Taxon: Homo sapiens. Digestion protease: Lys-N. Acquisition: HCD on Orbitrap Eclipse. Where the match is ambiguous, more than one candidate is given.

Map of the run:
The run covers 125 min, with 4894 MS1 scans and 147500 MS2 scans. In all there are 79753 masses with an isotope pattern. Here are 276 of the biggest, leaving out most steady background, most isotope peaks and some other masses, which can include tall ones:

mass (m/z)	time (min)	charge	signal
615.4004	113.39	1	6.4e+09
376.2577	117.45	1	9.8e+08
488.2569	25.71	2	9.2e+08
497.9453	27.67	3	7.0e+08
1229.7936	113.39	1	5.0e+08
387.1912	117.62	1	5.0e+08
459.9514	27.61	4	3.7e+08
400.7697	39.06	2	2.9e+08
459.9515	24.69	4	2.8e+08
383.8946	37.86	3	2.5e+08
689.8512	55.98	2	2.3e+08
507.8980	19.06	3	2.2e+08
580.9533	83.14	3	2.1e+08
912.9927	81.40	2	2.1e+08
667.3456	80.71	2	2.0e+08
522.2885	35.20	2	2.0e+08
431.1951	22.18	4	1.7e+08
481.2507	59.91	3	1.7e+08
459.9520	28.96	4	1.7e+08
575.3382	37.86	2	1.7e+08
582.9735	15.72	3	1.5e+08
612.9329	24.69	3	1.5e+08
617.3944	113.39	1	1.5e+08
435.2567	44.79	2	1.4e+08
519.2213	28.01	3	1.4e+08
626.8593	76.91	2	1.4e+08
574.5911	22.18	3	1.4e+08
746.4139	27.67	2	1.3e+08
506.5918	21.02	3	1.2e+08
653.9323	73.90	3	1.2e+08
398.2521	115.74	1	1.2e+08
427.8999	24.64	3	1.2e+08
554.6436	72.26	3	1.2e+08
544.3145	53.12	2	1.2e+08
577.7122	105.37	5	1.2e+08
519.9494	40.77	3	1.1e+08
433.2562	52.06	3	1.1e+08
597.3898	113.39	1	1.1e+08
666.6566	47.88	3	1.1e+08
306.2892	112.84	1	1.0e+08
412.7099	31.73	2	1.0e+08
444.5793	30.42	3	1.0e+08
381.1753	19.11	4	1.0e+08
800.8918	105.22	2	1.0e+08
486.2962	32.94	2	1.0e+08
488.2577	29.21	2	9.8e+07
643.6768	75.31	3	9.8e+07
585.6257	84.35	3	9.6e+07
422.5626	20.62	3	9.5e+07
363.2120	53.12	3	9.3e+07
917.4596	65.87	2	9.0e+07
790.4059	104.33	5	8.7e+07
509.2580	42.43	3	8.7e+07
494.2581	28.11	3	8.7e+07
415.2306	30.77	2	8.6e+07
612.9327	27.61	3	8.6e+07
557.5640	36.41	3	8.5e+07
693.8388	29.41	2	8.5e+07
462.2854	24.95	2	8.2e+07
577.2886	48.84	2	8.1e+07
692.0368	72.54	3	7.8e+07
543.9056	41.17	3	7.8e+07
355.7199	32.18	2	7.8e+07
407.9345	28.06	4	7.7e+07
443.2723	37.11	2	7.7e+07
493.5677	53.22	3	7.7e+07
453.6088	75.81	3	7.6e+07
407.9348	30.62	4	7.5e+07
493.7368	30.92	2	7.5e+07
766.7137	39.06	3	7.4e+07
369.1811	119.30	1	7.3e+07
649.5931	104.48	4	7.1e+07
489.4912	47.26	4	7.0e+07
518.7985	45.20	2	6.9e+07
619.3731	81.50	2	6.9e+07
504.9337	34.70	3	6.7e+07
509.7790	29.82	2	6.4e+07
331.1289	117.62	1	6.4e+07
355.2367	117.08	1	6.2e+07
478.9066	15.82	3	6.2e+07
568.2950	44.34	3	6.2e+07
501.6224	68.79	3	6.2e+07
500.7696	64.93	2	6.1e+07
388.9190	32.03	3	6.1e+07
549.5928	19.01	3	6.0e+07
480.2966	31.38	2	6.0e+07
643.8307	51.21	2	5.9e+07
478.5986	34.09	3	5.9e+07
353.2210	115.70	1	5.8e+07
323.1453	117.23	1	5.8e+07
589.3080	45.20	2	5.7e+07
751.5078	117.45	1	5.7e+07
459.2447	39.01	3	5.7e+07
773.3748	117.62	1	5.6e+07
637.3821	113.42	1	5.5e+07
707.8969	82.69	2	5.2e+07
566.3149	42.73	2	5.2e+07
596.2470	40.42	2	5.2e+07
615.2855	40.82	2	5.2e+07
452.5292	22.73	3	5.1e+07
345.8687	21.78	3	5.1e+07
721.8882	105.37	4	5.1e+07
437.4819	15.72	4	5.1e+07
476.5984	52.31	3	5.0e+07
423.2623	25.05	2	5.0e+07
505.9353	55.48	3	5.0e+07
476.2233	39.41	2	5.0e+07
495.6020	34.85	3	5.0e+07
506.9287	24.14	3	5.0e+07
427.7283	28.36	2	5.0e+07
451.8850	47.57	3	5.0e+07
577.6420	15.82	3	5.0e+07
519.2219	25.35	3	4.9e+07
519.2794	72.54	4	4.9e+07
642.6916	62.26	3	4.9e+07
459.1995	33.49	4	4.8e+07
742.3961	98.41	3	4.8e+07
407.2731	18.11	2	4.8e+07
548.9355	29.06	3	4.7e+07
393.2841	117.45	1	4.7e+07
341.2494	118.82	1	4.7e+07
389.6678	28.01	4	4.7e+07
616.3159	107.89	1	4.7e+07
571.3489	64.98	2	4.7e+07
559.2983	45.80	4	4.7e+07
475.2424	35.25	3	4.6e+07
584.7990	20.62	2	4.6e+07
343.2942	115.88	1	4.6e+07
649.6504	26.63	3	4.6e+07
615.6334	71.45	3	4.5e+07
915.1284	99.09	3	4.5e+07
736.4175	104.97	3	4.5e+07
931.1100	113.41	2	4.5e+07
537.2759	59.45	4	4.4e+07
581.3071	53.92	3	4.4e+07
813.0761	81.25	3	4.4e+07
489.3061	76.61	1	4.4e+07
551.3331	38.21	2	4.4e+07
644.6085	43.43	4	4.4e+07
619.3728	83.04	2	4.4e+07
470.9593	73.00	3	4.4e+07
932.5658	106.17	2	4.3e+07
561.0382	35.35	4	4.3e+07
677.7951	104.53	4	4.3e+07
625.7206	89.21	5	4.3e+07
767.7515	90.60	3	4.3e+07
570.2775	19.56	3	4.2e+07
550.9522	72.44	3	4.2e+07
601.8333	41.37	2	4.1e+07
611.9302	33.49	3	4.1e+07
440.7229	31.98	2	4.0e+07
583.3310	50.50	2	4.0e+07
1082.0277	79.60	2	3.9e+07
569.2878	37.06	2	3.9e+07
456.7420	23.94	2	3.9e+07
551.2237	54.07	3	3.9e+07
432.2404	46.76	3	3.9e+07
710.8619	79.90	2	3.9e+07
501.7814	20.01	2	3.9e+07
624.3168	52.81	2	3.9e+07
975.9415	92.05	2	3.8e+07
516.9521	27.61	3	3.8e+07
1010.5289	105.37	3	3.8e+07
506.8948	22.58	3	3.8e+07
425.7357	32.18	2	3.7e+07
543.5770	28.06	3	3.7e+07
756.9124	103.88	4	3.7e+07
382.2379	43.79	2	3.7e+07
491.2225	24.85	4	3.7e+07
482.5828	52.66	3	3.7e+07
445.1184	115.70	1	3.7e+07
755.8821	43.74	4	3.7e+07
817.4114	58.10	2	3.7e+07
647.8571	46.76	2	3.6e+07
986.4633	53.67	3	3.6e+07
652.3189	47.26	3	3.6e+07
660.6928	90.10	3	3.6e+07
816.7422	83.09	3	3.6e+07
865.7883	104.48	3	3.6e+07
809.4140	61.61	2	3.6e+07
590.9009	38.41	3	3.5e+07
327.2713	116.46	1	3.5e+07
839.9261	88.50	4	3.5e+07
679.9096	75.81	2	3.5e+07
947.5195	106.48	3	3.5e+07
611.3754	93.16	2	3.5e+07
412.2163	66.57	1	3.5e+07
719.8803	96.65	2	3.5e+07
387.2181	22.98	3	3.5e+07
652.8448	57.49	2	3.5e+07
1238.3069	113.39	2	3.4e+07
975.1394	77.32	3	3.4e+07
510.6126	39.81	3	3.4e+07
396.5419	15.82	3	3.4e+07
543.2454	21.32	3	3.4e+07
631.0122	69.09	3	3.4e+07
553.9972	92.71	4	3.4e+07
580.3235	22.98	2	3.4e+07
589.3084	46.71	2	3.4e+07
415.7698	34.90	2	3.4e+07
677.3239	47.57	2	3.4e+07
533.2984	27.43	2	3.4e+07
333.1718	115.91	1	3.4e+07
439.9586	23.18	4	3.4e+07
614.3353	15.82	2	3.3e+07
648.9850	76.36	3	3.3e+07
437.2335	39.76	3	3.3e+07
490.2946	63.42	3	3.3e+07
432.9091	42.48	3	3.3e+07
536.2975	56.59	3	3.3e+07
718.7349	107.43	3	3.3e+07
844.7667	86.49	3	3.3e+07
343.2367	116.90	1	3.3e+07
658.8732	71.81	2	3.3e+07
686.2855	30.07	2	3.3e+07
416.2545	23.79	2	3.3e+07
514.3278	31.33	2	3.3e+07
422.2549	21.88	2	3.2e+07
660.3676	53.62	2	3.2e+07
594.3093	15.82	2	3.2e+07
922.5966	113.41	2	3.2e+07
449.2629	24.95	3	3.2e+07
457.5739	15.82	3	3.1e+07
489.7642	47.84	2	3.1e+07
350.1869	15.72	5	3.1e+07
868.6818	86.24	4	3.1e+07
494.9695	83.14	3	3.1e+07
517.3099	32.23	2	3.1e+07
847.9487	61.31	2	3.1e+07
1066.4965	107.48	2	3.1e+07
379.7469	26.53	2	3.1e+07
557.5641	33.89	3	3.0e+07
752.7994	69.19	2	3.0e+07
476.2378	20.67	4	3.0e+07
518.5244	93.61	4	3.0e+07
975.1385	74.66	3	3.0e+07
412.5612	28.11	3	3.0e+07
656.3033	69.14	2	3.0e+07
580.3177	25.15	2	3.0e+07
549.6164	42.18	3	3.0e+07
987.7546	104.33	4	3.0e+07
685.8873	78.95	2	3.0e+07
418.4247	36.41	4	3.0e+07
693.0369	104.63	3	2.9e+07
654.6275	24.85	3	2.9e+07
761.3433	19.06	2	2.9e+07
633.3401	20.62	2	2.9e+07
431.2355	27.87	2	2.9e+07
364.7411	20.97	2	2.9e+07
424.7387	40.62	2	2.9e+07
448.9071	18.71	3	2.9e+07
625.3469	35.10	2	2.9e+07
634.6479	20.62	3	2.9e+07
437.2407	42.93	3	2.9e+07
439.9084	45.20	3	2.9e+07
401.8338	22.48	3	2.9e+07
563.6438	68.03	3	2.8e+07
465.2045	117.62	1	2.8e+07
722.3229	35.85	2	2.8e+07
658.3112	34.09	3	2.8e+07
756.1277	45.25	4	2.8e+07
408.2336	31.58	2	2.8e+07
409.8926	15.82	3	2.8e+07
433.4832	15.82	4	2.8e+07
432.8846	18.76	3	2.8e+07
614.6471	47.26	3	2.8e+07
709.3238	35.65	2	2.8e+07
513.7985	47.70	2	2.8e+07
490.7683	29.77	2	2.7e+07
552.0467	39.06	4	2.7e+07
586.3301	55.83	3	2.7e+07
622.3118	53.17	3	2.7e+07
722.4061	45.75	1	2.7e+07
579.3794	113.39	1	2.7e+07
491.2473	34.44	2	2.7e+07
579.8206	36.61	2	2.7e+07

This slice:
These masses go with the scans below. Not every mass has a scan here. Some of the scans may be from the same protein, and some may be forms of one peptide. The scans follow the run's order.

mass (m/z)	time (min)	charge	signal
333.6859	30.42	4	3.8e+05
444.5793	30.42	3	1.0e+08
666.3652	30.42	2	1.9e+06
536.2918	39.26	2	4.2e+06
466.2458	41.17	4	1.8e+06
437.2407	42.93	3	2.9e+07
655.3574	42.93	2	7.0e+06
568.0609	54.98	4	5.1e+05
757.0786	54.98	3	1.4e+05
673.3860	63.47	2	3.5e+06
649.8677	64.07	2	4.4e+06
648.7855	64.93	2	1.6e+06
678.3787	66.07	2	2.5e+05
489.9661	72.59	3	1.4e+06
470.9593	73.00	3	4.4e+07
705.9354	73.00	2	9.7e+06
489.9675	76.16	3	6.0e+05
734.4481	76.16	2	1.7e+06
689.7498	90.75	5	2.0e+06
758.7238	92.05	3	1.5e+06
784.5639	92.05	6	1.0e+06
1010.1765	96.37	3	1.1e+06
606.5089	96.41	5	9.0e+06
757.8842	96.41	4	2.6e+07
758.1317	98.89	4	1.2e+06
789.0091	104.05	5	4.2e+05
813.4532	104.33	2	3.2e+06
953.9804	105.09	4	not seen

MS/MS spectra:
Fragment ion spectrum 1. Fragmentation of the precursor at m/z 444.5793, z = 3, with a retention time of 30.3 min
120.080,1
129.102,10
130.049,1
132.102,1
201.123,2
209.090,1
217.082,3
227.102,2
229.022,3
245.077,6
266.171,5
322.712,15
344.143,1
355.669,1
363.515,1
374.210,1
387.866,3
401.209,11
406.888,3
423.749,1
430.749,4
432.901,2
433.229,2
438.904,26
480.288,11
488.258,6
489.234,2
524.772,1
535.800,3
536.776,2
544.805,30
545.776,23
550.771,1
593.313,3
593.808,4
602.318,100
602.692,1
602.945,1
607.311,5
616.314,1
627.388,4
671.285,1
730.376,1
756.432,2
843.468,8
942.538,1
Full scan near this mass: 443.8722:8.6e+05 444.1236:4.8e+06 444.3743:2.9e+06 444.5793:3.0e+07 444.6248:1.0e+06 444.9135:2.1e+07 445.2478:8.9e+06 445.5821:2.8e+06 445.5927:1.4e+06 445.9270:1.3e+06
Best candidate: KDEVSESRRLL (0.99)
Annotated peaks: 132.102 -> y1, 217.082 -> int SE, 227.102 -> b2-NH3, 245.077 -> int DE, 322.712 -> y5^2, 344.143 -> int DEV, 430.749 -> y7^2, 438.904 -> parent-NH3^3, 480.288 -> y8^2, 535.800 -> y9-H2O^2, 544.805 -> y9^2, 593.313 -> y10-H2O^2, 593.808 -> y10-NH3^2, 602.318 -> y10^2, 627.388 -> y5-NH3, 671.285 -> b6-NH3, 756.432 -> y6-NH3, 843.468 -> y7-NH3, 942.538 -> y8-NH3

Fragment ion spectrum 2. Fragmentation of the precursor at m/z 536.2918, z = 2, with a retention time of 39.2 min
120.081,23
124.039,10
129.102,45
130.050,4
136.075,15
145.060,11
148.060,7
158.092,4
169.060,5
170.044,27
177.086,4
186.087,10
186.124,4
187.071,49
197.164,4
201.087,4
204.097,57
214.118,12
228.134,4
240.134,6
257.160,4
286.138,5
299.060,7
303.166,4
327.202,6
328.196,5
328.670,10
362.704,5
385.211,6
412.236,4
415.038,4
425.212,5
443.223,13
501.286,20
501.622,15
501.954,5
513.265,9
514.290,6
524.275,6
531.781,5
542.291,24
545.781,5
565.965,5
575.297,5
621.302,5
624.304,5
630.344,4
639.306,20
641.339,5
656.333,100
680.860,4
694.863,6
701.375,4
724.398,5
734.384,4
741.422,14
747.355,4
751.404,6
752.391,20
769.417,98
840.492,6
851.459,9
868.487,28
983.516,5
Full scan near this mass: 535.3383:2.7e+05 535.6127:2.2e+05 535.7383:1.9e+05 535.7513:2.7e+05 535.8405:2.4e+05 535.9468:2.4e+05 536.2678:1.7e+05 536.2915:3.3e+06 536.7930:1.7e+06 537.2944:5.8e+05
Best candidate: KQADVNLVNA (0.99)
Annotated peaks: 186.087 -> y2-H2O, 186.124 -> int VN-CO, 187.071 -> y2-NH3, 204.097 -> y2, 214.118 -> int VN, 228.134 -> int NL, 240.134 -> b2-NH3, 257.160 -> b2, 286.138 -> y3-NH3, 303.166 -> y3, 327.202 -> int VNL, 328.196 -> b3, 328.670 -> b6^2, 385.211 -> b7^2, 425.212 -> b4-H2O, 443.223 -> b4, 513.265 -> y5-NH3, 524.275 -> b5-H2O, 542.291 -> b5, 639.306 -> b6-NH3, 656.333 -> b6, 741.422 -> a7, 751.404 -> b7-H2O, 752.391 -> b7-NH3, 769.417 -> b7, 840.492 -> a8, 851.459 -> b8-NH3, 868.487 -> b8

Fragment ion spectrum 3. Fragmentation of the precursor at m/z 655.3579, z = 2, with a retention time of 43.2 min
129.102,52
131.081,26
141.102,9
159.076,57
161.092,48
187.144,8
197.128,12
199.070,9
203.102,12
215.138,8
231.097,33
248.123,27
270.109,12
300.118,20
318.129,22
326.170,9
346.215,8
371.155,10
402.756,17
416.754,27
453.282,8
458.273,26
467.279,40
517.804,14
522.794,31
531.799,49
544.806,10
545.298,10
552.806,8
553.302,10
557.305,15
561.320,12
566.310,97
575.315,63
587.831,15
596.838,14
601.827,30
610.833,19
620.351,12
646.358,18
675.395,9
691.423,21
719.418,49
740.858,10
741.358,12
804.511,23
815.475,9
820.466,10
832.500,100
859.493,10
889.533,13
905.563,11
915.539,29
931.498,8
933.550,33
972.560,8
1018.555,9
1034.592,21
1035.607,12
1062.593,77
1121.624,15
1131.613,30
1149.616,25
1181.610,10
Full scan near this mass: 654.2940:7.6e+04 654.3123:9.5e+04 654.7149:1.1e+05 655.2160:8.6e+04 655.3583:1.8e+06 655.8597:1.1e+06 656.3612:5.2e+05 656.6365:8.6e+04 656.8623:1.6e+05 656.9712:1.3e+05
Best candidate: KSRFTVLTESAA (0.99)
Annotated peaks: 131.081 -> int SA-CO, 159.076 -> int SA, 161.092 -> y2, 187.144 -> int LT-CO, 197.128 -> int LT-H2O, 203.102 -> int TE-CO, 215.138 -> int LT, 231.097 -> int TE, 248.123 -> y3, 300.118 -> int TES-H2O, 318.129 -> int TES, 416.754 -> b7^2, 458.273 -> b8-H2O^2, 467.279 -> b8^2, 522.794 -> b9-H2O^2, 531.799 -> b9^2, 566.310 -> b10-H2O^2, 575.315 -> b10^2, 601.827 -> b11-H2O^2, 610.833 -> b11^2, 620.351 -> b5, 646.358 -> parent-H2O^2, 691.423 -> a6, 719.418 -> b6, 804.511 -> a7, 815.475 -> b7-NH3, 832.500 -> b7, 915.539 -> b8-H2O, 933.550 -> b8, 1034.592 -> a9, 1062.593 -> b9, 1121.624 -> a10, 1131.613 -> b10-H2O, 1149.616 -> b10, 1181.610 -> y11

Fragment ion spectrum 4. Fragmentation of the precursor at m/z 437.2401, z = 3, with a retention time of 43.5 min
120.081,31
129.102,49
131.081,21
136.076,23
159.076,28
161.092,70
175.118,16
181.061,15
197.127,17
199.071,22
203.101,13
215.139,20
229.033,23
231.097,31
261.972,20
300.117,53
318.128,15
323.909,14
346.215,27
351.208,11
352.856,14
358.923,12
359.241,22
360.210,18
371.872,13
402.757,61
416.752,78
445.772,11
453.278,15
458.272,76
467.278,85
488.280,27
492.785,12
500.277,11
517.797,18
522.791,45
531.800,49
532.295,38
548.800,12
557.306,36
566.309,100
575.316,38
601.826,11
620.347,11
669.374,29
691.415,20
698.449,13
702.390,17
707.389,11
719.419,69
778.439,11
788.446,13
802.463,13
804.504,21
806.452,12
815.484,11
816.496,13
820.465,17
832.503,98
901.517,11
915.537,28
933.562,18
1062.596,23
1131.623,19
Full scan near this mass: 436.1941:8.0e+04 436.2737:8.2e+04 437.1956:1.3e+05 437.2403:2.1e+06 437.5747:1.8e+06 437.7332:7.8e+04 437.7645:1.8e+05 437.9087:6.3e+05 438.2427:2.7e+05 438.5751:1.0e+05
The same neutral mass as scan 3, at another charge and at about the same time. Recurring here: scan 3's b7, b7^2, b8, b8^2, b9, b9^2, b10^2 and y2.
Best candidate: KSRFTVLTESAA (0.99)
Annotated peaks: 120.081 -> imm. F, 131.081 -> int SA-CO, 159.076 -> int SA, 161.092 -> y2, 197.127 -> int LT-H2O, 203.101 -> int TE-CO, 215.139 -> int LT, 231.097 -> int TE, 300.117 -> int TES-H2O, 318.128 -> int TES, 351.208 -> b6-H2O^2, 360.210 -> b6^2, 416.752 -> b7^2, 458.272 -> b8-H2O^2, 467.278 -> b8^2, 522.791 -> b9-H2O^2, 531.800 -> b9^2, 566.309 -> b10-H2O^2, 575.316 -> b10^2, 601.826 -> b11-H2O^2, 620.347 -> b5, 702.390 -> b6-NH3, 719.419 -> b6, 804.504 -> a7, 815.484 -> b7-NH3, 832.503 -> b7, 915.537 -> b8-H2O, 933.562 -> b8, 1062.596 -> b9, 1131.623 -> b10-H2O

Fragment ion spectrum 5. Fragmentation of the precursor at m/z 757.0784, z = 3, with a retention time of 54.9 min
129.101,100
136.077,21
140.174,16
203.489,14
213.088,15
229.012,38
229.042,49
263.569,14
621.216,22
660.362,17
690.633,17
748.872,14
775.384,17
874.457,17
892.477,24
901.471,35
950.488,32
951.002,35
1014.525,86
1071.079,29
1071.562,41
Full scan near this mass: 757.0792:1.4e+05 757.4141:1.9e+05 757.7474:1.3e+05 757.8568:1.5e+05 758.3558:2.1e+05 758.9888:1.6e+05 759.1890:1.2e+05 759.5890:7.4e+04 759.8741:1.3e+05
Best candidate: KLQVVGRAGTGVDNVDLEAATR (0.90)
Annotated peaks: 660.362 -> y6, 775.384 -> y7, 874.457 -> y8, 950.488 -> y19^2, 1014.525 -> y20^2, 1071.079 -> y21^2

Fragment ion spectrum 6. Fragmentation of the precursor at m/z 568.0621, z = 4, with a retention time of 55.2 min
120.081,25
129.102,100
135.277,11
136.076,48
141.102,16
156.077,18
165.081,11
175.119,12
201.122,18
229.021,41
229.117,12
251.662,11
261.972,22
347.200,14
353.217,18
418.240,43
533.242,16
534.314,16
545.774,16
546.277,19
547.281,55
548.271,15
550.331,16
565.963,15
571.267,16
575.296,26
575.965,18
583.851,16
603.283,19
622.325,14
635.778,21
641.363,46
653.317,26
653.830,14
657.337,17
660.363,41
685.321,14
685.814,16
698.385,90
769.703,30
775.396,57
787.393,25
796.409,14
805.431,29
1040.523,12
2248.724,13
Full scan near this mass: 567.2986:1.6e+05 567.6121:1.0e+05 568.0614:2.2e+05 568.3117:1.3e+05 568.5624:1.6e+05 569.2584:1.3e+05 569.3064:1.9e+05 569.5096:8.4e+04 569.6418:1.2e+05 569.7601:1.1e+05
Best candidate: KLQVVGRAGTGVDNVDLEAATR (0.90)
Annotated peaks: 175.119 -> y1, 347.200 -> y3, 353.217 -> b3-NH3, 418.240 -> y4, 534.314 -> b11^2, 547.281 -> y5, 583.851 -> b12^2, 641.363 -> b13^2, 660.363 -> y6, 698.385 -> b14^2, 775.396 -> y7, 805.431 -> b16^2

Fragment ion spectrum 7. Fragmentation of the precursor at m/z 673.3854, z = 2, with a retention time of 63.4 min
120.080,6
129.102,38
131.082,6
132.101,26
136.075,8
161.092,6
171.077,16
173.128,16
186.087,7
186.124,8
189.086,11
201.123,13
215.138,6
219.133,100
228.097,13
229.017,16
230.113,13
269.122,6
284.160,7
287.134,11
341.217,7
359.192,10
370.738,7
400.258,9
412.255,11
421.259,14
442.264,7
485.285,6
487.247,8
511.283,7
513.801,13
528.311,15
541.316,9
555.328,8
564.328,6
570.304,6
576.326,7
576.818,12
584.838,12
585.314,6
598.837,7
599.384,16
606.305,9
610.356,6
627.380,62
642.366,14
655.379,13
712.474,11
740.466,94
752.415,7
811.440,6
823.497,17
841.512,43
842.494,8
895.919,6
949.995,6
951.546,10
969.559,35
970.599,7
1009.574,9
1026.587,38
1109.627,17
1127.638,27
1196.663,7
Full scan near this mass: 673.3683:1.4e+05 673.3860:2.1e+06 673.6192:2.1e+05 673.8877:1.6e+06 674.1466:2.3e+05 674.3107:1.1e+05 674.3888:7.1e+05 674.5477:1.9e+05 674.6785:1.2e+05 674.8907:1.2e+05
Best candidate: KGTIQVITQGTSL (0.99)
Annotated peaks: 132.101 -> y1, 161.092 -> int TS-CO, 171.077 -> int TS-H2O, 186.087 -> int QG, 186.124 -> b2, 189.086 -> int TS, 201.123 -> y2-H2O, 215.138 -> int TI, 219.133 -> y2, 230.113 -> int TQ, 269.122 -> int TQG-H2O, 287.134 -> int TQG, 341.217 -> int IQV, 359.192 -> y4-H2O, 370.738 -> b7^2, 400.258 -> b4, 412.255 -> b8-H2O^2, 421.259 -> b8^2, 442.264 -> int TIQV, 485.285 -> b9^2, 487.247 -> y5-H2O, 511.283 -> b5-NH3, 513.801 -> b10^2, 528.311 -> b5, 555.328 -> b11-H2O^2, 564.328 -> b11^2, 598.837 -> b12-H2O^2, 599.384 -> a6, 606.305 -> y6, 610.356 -> b6-NH3, 627.380 -> b6, 740.466 -> b7, 823.497 -> b8-H2O, 841.512 -> b8, 951.546 -> b9-H2O, 969.559 -> b9, 1009.574 -> b10-NH3, 1026.587 -> b10, 1109.627 -> b11-H2O, 1127.638 -> b11, 1196.663 -> b12-H2O

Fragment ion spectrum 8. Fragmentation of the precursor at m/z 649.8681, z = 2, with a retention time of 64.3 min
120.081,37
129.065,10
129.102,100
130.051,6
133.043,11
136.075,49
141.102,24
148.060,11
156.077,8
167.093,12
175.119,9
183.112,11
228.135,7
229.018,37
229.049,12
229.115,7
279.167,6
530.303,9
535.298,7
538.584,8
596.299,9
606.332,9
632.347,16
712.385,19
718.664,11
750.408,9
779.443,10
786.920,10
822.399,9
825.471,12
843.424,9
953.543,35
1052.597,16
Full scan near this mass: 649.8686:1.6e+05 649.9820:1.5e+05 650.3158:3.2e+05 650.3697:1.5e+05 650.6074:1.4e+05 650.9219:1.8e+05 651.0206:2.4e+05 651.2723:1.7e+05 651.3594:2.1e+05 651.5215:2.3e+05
Best candidate: KILQDGGLQVVE (0.90)
Annotated peaks: 130.051 -> y1-H2O, 148.060 -> y1, 229.115 -> y2-H2O, 712.385 -> b7, 825.471 -> b8, 953.543 -> b9, 1052.597 -> b10

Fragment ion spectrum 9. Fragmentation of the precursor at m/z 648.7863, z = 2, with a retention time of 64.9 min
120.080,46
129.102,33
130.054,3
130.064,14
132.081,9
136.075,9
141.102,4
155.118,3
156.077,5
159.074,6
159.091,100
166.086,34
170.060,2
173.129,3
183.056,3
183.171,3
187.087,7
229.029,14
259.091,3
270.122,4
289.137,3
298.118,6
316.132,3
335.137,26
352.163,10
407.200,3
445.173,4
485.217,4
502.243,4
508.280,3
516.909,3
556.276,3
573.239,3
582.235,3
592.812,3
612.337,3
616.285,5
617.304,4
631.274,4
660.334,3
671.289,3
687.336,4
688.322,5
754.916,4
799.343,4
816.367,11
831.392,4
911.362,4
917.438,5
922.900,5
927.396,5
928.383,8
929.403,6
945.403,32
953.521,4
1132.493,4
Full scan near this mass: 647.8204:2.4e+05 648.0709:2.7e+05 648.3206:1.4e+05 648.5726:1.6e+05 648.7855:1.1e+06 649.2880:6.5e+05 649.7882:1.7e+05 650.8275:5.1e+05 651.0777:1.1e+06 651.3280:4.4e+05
Best candidate: KNMQNAEEWF (0.99)
Annotated peaks: 120.080 -> imm. F, 159.091 -> imm. W, 166.086 -> y1, 259.091 -> int EE, 352.163 -> y2, 445.173 -> int EEW, 485.217 -> b4-NH3, 502.243 -> b4, 616.285 -> b5, 799.343 -> b7-NH3, 816.367 -> b7, 927.396 -> b8-H2O, 928.383 -> b8-NH3, 945.403 -> b8

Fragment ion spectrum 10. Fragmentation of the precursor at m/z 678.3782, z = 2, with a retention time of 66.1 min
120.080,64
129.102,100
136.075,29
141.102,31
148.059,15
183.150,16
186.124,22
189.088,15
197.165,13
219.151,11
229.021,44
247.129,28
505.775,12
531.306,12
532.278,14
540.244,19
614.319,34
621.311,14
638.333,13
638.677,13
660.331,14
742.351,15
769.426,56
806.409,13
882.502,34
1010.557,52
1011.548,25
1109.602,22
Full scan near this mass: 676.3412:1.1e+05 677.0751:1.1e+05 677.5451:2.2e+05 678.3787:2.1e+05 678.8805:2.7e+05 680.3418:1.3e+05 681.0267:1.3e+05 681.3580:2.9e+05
Best candidate: KILQD[+57.0215]GGLQVVE (0.15) or [+57.0215]-KILQDGGLQVVE (0.15)
Too few site-determining ions to place the modification firmly.
Annotated peaks, taking the likeliest candidate: 148.059 -> y1, 247.129 -> y2, 505.775 -> b9^2, 769.426 -> b7, 882.502 -> b8, 1010.557 -> b9

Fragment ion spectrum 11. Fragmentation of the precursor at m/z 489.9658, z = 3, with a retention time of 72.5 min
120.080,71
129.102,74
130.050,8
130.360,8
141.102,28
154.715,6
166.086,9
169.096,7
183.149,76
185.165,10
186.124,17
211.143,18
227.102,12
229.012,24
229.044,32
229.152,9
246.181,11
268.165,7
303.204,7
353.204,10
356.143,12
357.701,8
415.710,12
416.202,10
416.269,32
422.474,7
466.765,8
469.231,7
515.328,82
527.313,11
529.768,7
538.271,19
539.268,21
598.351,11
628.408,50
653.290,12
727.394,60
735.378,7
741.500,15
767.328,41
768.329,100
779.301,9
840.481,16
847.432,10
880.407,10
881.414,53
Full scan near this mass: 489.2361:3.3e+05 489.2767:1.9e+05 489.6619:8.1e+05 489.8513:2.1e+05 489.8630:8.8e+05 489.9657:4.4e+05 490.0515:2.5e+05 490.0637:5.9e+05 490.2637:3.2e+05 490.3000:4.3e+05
Best candidate: K[+57.0215]VLEAELLVLRQ (0.35) or KVLE[+57.0215]AELLVLRQ (0.20) or [+57.0215]-KVLEAELLVLRQ (0.15)
Too few site-determining ions to place the modification firmly.
Annotated peaks, taking the likeliest candidate: 130.050 -> y1-NH3, 268.165 -> b2-NH3, 416.269 -> y3, 515.328 -> y4, 527.313 -> b4, 598.351 -> b5, 628.408 -> y5, 727.394 -> b6, 741.500 -> y6, 840.481 -> b7

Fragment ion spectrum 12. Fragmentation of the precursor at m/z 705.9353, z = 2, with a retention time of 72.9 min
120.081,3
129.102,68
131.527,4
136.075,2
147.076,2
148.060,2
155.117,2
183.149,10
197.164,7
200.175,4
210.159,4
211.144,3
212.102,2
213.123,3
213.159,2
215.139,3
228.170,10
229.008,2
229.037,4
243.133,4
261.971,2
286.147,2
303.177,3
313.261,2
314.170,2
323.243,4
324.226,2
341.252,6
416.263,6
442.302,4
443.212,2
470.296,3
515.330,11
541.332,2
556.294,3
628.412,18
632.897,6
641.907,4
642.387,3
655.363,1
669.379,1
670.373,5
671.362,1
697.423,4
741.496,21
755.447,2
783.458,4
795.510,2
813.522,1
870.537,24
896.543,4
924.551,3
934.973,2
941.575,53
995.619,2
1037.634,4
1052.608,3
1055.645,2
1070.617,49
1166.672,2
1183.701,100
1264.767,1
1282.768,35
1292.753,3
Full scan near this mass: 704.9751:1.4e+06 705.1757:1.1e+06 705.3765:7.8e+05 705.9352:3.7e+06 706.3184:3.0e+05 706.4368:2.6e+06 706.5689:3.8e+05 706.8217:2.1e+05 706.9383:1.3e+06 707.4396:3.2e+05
Best candidate: KVLEAELLVLRQ (0.99)
Annotated peaks: 147.076 -> y1, 200.175 -> a2, 210.159 -> b2-H2O, 211.144 -> b2-NH3, 213.159 -> int VL, 215.139 -> int LE-CO, 228.170 -> b2, 243.133 -> int LE, 286.147 -> y2-NH3, 303.177 -> y2, 313.261 -> a3, 314.170 -> int LEA, 323.243 -> b3-H2O, 324.226 -> b3-NH3, 341.252 -> b3, 416.263 -> y3, 442.302 -> a4, 443.212 -> int LEAE, 470.296 -> b4, 515.330 -> y4, 541.332 -> b5, 628.412 -> y5, 632.897 -> b11^2, 670.373 -> b6, 697.423 -> parent-NH3^2, 741.496 -> y6, 783.458 -> b7, 870.537 -> y7, 896.543 -> b8, 924.551 -> y8-NH3, 941.575 -> y8, 995.619 -> b9, 1052.608 -> y9-H2O, 1070.617 -> y9, 1166.672 -> y10-NH3, 1183.701 -> y10, 1264.767 -> y11-H2O, 1282.768 -> y11

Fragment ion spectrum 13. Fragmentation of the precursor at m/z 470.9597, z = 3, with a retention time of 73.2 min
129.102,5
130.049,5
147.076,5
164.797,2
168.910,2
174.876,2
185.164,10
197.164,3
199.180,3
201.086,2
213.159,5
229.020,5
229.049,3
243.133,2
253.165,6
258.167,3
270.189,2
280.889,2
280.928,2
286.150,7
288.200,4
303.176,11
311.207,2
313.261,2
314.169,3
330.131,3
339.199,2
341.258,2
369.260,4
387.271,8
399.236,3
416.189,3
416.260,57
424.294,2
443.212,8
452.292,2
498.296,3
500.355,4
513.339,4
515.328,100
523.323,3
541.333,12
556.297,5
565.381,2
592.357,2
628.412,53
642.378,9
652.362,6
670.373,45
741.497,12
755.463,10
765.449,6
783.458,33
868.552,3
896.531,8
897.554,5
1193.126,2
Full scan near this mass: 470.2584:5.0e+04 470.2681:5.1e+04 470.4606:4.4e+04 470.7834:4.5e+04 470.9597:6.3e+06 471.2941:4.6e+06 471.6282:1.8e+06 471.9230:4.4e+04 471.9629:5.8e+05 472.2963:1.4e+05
Same neutral mass as scan 12, at another charge and at about the same time. The peaks in common include scan 12's b7, b8, y1, y2, y3, y4, y5 and y6.
Best candidate: KVLEAELLVLRQ (0.99)
Annotated peaks: 130.049 -> y1-NH3, 147.076 -> y1, 185.164 -> int VL-CO, 201.086 -> int EA, 213.159 -> int VL, 243.133 -> int LE, 258.167 -> y4^2, 286.150 -> y2-NH3, 303.176 -> y2, 313.261 -> a3, 314.169 -> int LEA, 341.258 -> b3, 369.260 -> int VLR, 399.236 -> y3-NH3, 416.260 -> y3, 443.212 -> int LEAE, 498.296 -> y4-NH3, 513.339 -> a5, 515.328 -> y4, 523.323 -> b5-H2O, 541.333 -> b5, 592.357 -> y10^2, 628.412 -> y5, 642.378 -> a6, 652.362 -> b6-H2O, 670.373 -> b6, 741.497 -> y6, 755.463 -> a7, 765.449 -> b7-H2O, 783.458 -> b7, 868.552 -> a8, 896.531 -> b8

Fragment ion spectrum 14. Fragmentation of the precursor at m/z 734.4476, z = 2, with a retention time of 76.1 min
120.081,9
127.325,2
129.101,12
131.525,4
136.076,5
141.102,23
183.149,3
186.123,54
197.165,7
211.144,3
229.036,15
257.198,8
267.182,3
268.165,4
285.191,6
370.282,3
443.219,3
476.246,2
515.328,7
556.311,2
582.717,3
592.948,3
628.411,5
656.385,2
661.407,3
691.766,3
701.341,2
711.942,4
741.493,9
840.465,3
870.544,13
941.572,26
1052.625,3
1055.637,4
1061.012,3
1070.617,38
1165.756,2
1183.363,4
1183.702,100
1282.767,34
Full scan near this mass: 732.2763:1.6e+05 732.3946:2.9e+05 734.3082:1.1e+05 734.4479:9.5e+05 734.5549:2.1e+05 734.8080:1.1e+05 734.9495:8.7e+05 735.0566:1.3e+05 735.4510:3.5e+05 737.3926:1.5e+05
Best candidate: K[+57.0215]VLEAELLVLRQ (0.50) or [+57.0215]-KVLEAELLVLRQ (0.40)
Too few site-determining ions to place the modification firmly.
Annotated peaks, taking the likeliest candidate: 257.198 -> a2, 267.182 -> b2-H2O, 268.165 -> b2-NH3, 285.191 -> b2, 370.282 -> a3, 515.328 -> y4, 628.411 -> y5, 661.407 -> b11^2, 741.493 -> y6, 870.544 -> y7, 941.572 -> y8, 1052.625 -> b9, 1070.617 -> y9, 1183.702 -> y10, 1282.767 -> y11

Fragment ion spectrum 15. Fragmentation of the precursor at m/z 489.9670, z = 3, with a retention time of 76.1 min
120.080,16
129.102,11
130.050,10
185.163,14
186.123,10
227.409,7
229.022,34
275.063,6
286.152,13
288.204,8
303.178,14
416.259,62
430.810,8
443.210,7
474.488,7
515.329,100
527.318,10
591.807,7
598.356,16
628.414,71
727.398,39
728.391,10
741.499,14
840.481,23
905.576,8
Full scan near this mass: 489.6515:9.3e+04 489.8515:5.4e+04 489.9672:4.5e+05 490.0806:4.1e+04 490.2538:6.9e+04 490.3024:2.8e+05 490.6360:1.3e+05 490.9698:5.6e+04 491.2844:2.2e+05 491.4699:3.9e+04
Compared with scan 13, the neutral mass is about 57.02 Da heavier. The peaks in common include scan 13's y2, y3, y4, y5 and y6. Shifted by that mass: that scan's b5 to 598.356, b6 to 727.398, b7 to 840.481.
Best candidate: [+57.0215]-KVLEAELLVLRQ (0.65) or K[+57.0215]VLEAELLVLRQ (0.15) or KVLE[+57.0215]AELLVLRQ (0.05)
Too few site-determining ions to place the modification firmly.
Annotated peaks, taking the likeliest candidate: 130.050 -> y1-NH3, 186.123 -> b1, 286.152 -> y2-NH3, 303.178 -> y2, 416.259 -> y3, 515.329 -> y4, 527.318 -> b4, 598.356 -> b5, 628.414 -> y5, 727.398 -> b6, 741.499 -> y6, 840.481 -> b7

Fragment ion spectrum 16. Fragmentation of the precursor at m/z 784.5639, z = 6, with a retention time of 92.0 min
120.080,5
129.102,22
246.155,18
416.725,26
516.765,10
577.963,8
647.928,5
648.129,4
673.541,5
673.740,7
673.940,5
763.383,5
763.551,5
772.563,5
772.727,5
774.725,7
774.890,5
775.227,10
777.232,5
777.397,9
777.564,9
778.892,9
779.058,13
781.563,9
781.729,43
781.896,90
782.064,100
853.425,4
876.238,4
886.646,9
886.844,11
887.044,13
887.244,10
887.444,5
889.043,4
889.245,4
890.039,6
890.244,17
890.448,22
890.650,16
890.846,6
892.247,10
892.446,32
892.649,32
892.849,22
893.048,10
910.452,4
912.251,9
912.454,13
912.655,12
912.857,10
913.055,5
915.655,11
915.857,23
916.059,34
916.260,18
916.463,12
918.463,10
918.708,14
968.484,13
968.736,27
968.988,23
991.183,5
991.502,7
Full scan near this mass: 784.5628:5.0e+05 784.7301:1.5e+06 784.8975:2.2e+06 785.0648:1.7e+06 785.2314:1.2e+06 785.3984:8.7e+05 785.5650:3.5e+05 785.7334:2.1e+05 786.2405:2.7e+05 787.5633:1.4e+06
Best candidate: KQALQGEREGLEETLRNLQARYEEEVLSREDAEGRLMEAR (0.60)
Annotated peaks: 120.080 -> b2-H2O^2, 246.155 -> y2, 416.725 -> y7^2, 516.765 -> y9^2, 577.963 -> y15^3, 781.563 -> parent-H2O^6, 781.729 -> parent-NH3^6, 781.896 -> parent-NH3^6 13C, 782.064 -> parent-NH3^6 13C2

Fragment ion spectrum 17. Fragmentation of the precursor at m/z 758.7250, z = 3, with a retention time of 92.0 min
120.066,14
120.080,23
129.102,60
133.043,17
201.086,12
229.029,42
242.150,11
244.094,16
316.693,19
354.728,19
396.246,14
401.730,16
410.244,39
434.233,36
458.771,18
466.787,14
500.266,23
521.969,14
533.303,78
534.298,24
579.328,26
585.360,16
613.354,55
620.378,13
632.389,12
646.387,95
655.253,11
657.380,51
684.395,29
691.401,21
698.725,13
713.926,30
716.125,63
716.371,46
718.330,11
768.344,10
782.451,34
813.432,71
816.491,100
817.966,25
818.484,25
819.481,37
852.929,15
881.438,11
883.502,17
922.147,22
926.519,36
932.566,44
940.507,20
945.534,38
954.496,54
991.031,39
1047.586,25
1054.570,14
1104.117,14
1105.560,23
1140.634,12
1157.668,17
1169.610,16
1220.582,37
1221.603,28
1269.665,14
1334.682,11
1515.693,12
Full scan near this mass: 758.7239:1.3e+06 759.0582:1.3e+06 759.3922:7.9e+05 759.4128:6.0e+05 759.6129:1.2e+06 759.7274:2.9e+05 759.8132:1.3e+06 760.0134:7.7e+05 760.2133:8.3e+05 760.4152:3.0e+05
Best candidate: KEELIAELQDC[+57.0215]EGLIVRSAT (0.99)
Annotated peaks: 120.066 -> y1, 133.043 -> imm. C(cam), 434.233 -> y4, 500.266 -> b4, 533.303 -> y5, 585.360 -> a5, 613.354 -> b5, 646.387 -> y6, 684.395 -> b6, 813.432 -> b7, 816.491 -> y8, 926.519 -> b8, 945.534 -> y9, 1054.570 -> b9, 1105.560 -> y10, 1169.610 -> b10, 1220.582 -> y11, 1515.693 -> b13

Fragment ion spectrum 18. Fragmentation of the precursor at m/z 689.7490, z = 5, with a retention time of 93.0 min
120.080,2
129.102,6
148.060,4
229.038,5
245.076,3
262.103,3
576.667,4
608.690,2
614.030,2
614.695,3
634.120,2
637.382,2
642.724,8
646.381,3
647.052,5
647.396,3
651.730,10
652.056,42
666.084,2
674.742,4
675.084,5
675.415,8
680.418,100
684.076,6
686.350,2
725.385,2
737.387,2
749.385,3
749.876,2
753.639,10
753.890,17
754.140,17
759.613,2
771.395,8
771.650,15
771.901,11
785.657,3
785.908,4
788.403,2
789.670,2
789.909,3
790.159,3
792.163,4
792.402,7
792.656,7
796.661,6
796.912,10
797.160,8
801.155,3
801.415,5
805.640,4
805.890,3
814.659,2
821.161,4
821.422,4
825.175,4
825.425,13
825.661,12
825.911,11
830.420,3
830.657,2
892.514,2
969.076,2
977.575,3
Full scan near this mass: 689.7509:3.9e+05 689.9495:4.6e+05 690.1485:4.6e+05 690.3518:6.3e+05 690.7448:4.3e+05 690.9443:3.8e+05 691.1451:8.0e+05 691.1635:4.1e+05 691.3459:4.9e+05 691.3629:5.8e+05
Best candidate: KHSEPSRFRALYEQEIRDLRLAAEDATNE (0.60)
Annotated peaks: 120.080 -> imm. F, 148.060 -> y1, 245.076 -> y2-NH3, 262.103 -> y2, 686.350 -> parent-NH3^5, 792.402 -> b13-H2O^2, 801.415 -> b13^2

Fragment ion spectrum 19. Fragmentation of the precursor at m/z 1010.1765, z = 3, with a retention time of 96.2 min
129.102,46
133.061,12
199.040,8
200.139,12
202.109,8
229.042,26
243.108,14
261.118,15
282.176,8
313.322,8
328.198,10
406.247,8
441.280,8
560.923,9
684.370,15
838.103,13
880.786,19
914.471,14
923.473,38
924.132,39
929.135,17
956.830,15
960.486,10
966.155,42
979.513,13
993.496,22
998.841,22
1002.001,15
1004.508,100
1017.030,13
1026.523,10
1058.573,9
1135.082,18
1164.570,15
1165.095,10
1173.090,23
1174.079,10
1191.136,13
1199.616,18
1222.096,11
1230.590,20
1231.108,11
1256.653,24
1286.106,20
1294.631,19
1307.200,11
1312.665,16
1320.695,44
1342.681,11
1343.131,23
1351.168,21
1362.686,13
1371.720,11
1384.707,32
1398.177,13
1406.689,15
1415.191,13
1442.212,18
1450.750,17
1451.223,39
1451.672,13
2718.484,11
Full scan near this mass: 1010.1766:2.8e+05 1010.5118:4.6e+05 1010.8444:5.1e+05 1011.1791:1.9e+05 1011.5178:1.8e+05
Best candidate: KAQLQDLNDRFASFIERVHELEQQN (0.99)
Annotated peaks: 133.061 -> y1, 200.139 -> b2, 243.108 -> y2-H2O, 261.118 -> y2, 328.198 -> b3, 441.280 -> b4, 684.370 -> b6, 993.496 -> y16-NH3^2, 1002.001 -> y16^2, 1004.508 -> parent-NH3^3, 1017.030 -> b17^2, 1026.523 -> b9, 1135.082 -> b19^2, 1164.570 -> y19-NH3^2, 1173.090 -> y19^2, 1199.616 -> b20^2, 1222.096 -> y20-NH3^2, 1230.590 -> y20^2, 1286.106 -> y21-NH3^2, 1294.631 -> y21^2, 1312.665 -> b11-NH3, 1320.695 -> b22^2, 1342.681 -> y22-NH3^2, 1351.168 -> y22^2, 1384.707 -> b23^2, 1406.689 -> y23-NH3^2, 1415.191 -> y23^2, 1442.212 -> y24-NH3^2

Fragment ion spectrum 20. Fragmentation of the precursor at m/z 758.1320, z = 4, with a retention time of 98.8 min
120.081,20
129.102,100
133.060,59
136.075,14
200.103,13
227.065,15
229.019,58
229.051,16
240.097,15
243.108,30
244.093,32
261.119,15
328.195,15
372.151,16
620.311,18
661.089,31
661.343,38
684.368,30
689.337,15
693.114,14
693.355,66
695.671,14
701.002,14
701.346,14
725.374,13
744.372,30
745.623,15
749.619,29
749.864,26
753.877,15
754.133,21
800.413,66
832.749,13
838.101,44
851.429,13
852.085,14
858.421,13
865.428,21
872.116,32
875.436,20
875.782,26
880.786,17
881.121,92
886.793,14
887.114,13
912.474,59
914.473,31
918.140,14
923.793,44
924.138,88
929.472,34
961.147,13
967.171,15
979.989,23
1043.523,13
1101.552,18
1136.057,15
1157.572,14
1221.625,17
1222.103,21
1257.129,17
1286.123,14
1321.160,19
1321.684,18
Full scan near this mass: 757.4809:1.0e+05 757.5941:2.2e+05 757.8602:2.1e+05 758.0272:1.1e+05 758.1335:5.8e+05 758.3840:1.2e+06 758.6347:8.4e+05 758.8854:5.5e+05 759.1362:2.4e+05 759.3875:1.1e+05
Compared with scan 19, this peptide measures about 0.99 Da heavier. Shared peaks include that scan's b3, b6, y1 and y2.
Best candidate: KAQLQDLN[+0.9840]DRFASFIERVHELEQQN (0.80)
Annotated peaks: 120.081 -> imm. F, 133.060 -> y1, 243.108 -> y2-H2O, 244.093 -> y2-NH3, 261.119 -> y2, 328.195 -> b3, 372.151 -> y3-NH3, 684.368 -> b6, 689.337 -> y11-NH3^2, 701.346 -> b12^2, 753.877 -> parent-NH3^4, 754.133 -> parent-NH3^4 13C, 800.413 -> b20^3, 838.101 -> b21^3, 881.121 -> b22^3, 912.474 -> b8, 923.793 -> b23^3, 1222.103 -> y20-H2O^2, 1286.123 -> y21-H2O^2, 1321.160 -> b22^2

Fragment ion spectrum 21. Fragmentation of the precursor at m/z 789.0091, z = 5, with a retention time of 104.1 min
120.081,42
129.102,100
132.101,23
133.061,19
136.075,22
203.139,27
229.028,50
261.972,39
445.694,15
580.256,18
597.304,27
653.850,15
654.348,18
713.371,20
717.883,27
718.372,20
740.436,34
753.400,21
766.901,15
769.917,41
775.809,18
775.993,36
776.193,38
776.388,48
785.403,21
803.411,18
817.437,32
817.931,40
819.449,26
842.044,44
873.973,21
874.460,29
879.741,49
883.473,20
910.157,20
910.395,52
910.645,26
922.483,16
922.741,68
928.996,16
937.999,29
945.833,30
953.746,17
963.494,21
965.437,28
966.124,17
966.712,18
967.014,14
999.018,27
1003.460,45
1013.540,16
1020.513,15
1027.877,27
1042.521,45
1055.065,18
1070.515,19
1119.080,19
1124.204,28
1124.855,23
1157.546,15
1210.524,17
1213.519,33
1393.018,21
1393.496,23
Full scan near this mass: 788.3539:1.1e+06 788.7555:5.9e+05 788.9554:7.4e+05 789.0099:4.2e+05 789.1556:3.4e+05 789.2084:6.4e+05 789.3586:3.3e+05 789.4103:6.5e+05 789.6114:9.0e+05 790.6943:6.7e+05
Best candidate: KKVHEEEIAELQAQIQYAQISVEM[+15.9949]DVTKPDLSAAL (0.90)
Annotated peaks: 129.102 -> b2^2, 132.101 -> y1, 136.075 -> imm. Y, 203.139 -> y2, 597.304 -> b10^2, 653.850 -> b11^2, 654.348 -> b11^2 13C, 717.883 -> b12^2, 753.400 -> b13^2, 785.403 -> parent-H2O^5, 817.437 -> b14^2, 873.973 -> b15^2, 928.996 -> b16-H2O^2, 937.999 -> b16^2, 1119.080 -> b19^2

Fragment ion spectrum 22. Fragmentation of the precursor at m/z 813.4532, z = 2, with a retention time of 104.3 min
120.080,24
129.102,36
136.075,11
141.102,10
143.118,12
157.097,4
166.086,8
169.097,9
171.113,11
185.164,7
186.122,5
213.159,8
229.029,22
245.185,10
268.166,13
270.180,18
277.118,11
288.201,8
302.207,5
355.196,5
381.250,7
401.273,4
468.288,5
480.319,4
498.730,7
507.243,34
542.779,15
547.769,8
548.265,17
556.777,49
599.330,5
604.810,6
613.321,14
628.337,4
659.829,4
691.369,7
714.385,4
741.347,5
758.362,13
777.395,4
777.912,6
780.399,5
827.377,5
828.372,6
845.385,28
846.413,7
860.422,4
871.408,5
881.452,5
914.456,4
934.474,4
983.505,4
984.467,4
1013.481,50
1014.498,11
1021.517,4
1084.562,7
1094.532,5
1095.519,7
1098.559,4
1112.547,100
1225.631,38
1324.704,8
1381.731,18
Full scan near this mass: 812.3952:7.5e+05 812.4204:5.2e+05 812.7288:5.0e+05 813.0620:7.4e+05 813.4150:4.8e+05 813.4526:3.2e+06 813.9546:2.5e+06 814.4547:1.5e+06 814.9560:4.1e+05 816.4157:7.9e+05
Best candidate: KNAGNC[+57.0215]LSPAVIVGLL (0.90)
Annotated peaks: 129.102 -> int VG-CO, 141.102 -> int PA-CO, 143.118 -> int AV-CO, 157.097 -> int VG, 169.097 -> int PA, 171.113 -> int AV, 185.164 -> int VI-CO, 213.159 -> int VI, 245.185 -> y2, 268.166 -> int PAV, 270.180 -> int IVG, 302.207 -> y3, 355.196 -> int SPAV, 381.250 -> int PAVI, 401.273 -> y4, 480.319 -> int PAVIV, 498.730 -> b10-NH3^2, 507.243 -> b10^2, 547.769 -> b11-H2O^2, 548.265 -> b11-NH3^2, 556.777 -> b11^2, 604.810 -> b12-NH3^2, 613.321 -> b12^2, 691.369 -> b14^2, 758.362 -> b7, 827.377 -> b8-H2O, 828.372 -> b8-NH3, 845.385 -> b8, 1013.481 -> b10, 1094.532 -> b11-H2O, 1095.519 -> b11-NH3, 1112.547 -> b11, 1225.631 -> b12, 1324.704 -> b13, 1381.731 -> b14

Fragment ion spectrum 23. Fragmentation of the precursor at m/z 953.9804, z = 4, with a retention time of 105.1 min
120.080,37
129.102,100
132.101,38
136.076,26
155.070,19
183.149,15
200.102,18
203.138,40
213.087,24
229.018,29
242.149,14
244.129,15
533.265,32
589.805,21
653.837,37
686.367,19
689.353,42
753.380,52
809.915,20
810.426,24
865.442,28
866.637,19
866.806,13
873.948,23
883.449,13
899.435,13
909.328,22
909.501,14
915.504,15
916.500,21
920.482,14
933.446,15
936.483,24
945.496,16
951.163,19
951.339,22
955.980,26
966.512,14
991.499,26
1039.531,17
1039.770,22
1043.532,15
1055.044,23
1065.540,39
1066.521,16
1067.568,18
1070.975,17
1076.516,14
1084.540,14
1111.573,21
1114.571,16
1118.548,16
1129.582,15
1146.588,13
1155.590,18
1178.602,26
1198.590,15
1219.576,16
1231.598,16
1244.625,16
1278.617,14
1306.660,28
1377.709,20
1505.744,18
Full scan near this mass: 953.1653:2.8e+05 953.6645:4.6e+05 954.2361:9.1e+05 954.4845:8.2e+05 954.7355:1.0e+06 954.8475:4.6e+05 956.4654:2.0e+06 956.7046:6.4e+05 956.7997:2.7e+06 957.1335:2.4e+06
Compared with scan 21, this peptide measures about 128.12 Da lighter. Shared peaks include that scan's y1 and y2. Moved by the same mass, divided by the ion's charge: scan 21's b11^2 to 589.805 (b10^2 here), b12^2 to 653.837 (b11^2 here), b13^2 to 689.353 (b12^2 here), b14^2 to 753.380 (b13^2 here), b15^2 to 809.915 (b14^2 here).
Best candidate: KVHEEEIAELQAQIQYAQISVEM[+15.9949]DVTKPDLSAAL (0.90)
Annotated peaks: 132.101 -> y1, 136.076 -> imm. Y, 200.102 -> int QA, 203.138 -> y2, 213.087 -> int PD, 242.149 -> int LQ, 533.265 -> b9^2, 589.805 -> b10^2, 653.837 -> b11^2, 686.367 -> y7, 689.353 -> b12^2, 753.380 -> b13^2, 809.915 -> b14^2, 865.442 -> b7, 873.948 -> b15^2, 915.504 -> y9, 936.483 -> b8, 1055.044 -> b18^2, 1065.540 -> b9, 1111.573 -> b19^2, 1146.588 -> b20-NH3^2, 1178.602 -> b10, 1306.660 -> b11, 1377.709 -> b12, 1505.744 -> b13

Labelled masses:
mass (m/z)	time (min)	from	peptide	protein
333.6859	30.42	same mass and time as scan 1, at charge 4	KDEVSESRRLL	NEFL
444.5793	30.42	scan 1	KDEVSESRRLL	NEFL
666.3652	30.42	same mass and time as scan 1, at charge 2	KDEVSESRRLL	NEFL
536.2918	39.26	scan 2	KQADVNLVNA	PHGDH
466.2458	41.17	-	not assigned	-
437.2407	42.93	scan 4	KSRFTVLTESAA	NEFL
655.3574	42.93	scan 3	KSRFTVLTESAA	NEFL
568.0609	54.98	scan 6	KLQVVGRAGTGVDNVDLEAATR	PHGDH
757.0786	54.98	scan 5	KLQVVGRAGTGVDNVDLEAATR	PHGDH
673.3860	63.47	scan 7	KGTIQVITQGTSL	PHGDH
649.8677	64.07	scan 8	KILQDGGLQVVE	PHGDH
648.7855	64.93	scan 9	KNMQNAEEWF	NEFL
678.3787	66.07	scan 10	KILQD[+57.0215]GGLQVVE (only a guess)	PHGDH, if the peptide is right
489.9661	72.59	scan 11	K[+57.0215]VLEAELLVLRQ (only a guess)	NEFL, if the peptide is right
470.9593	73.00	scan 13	KVLEAELLVLRQ	NEFL
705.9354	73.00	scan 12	KVLEAELLVLRQ	NEFL
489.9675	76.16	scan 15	[+57.0215]-KVLEAELLVLRQ (site uncertain)	NEFL
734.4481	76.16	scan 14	K[+57.0215]VLEAELLVLRQ (site uncertain)	NEFL
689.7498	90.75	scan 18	KHSEPSRFRALYEQEIRDLRLAAEDATNE (uncertain)	NEFL, if the peptide is right
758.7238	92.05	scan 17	KEELIAELQDC[+57.0215]EGLIVRSAT	PHGDH
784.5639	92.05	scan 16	KQALQGEREGLEETLRNLQARYEEEVLSREDAEGRLMEAR (uncertain)	NEFL, if the peptide is right
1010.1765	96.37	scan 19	KAQLQDLNDRFASFIERVHELEQQN	NEFL
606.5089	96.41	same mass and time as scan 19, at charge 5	KAQLQDLNDRFASFIERVHELEQQN	NEFL
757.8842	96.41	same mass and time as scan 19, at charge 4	KAQLQDLNDRFASFIERVHELEQQN	NEFL
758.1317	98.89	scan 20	KAQLQDLN[+0.9840]DRFASFIERVHELEQQN (uncertain)	NEFL, if the peptide is right
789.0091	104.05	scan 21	KKVHEEEIAELQAQIQYAQISVEM[+15.9949]DVTKPDLSAAL	NEFL
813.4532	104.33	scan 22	KNAGNC[+57.0215]LSPAVIVGLL	PHGDH
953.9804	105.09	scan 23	KVHEEEIAELQAQIQYAQISVEM[+15.9949]DVTKPDLSAAL	NEFL

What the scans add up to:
- Scans 1, 3, 4, 9, 12, 13, 14, 15, 19, 21 and 23: 7 peptides of Neurofilament light polypeptide (NEFL, P07196). These scans cover residues 91-127, 224-258, 271-292 and 302-312 of its 543 residues. Scans 11, 16, 18 and 20 may belong here too.
- Scans 2, 5, 6, 7, 8, 17 and 22: 6 peptides of D-3-phosphoglycerate dehydrogenase (PHGDH, O43175). These scans cover residues 21-32, 38-57, 69-90, 351-379 and 384-393 of its 533 residues. Scan 10 may belong here too.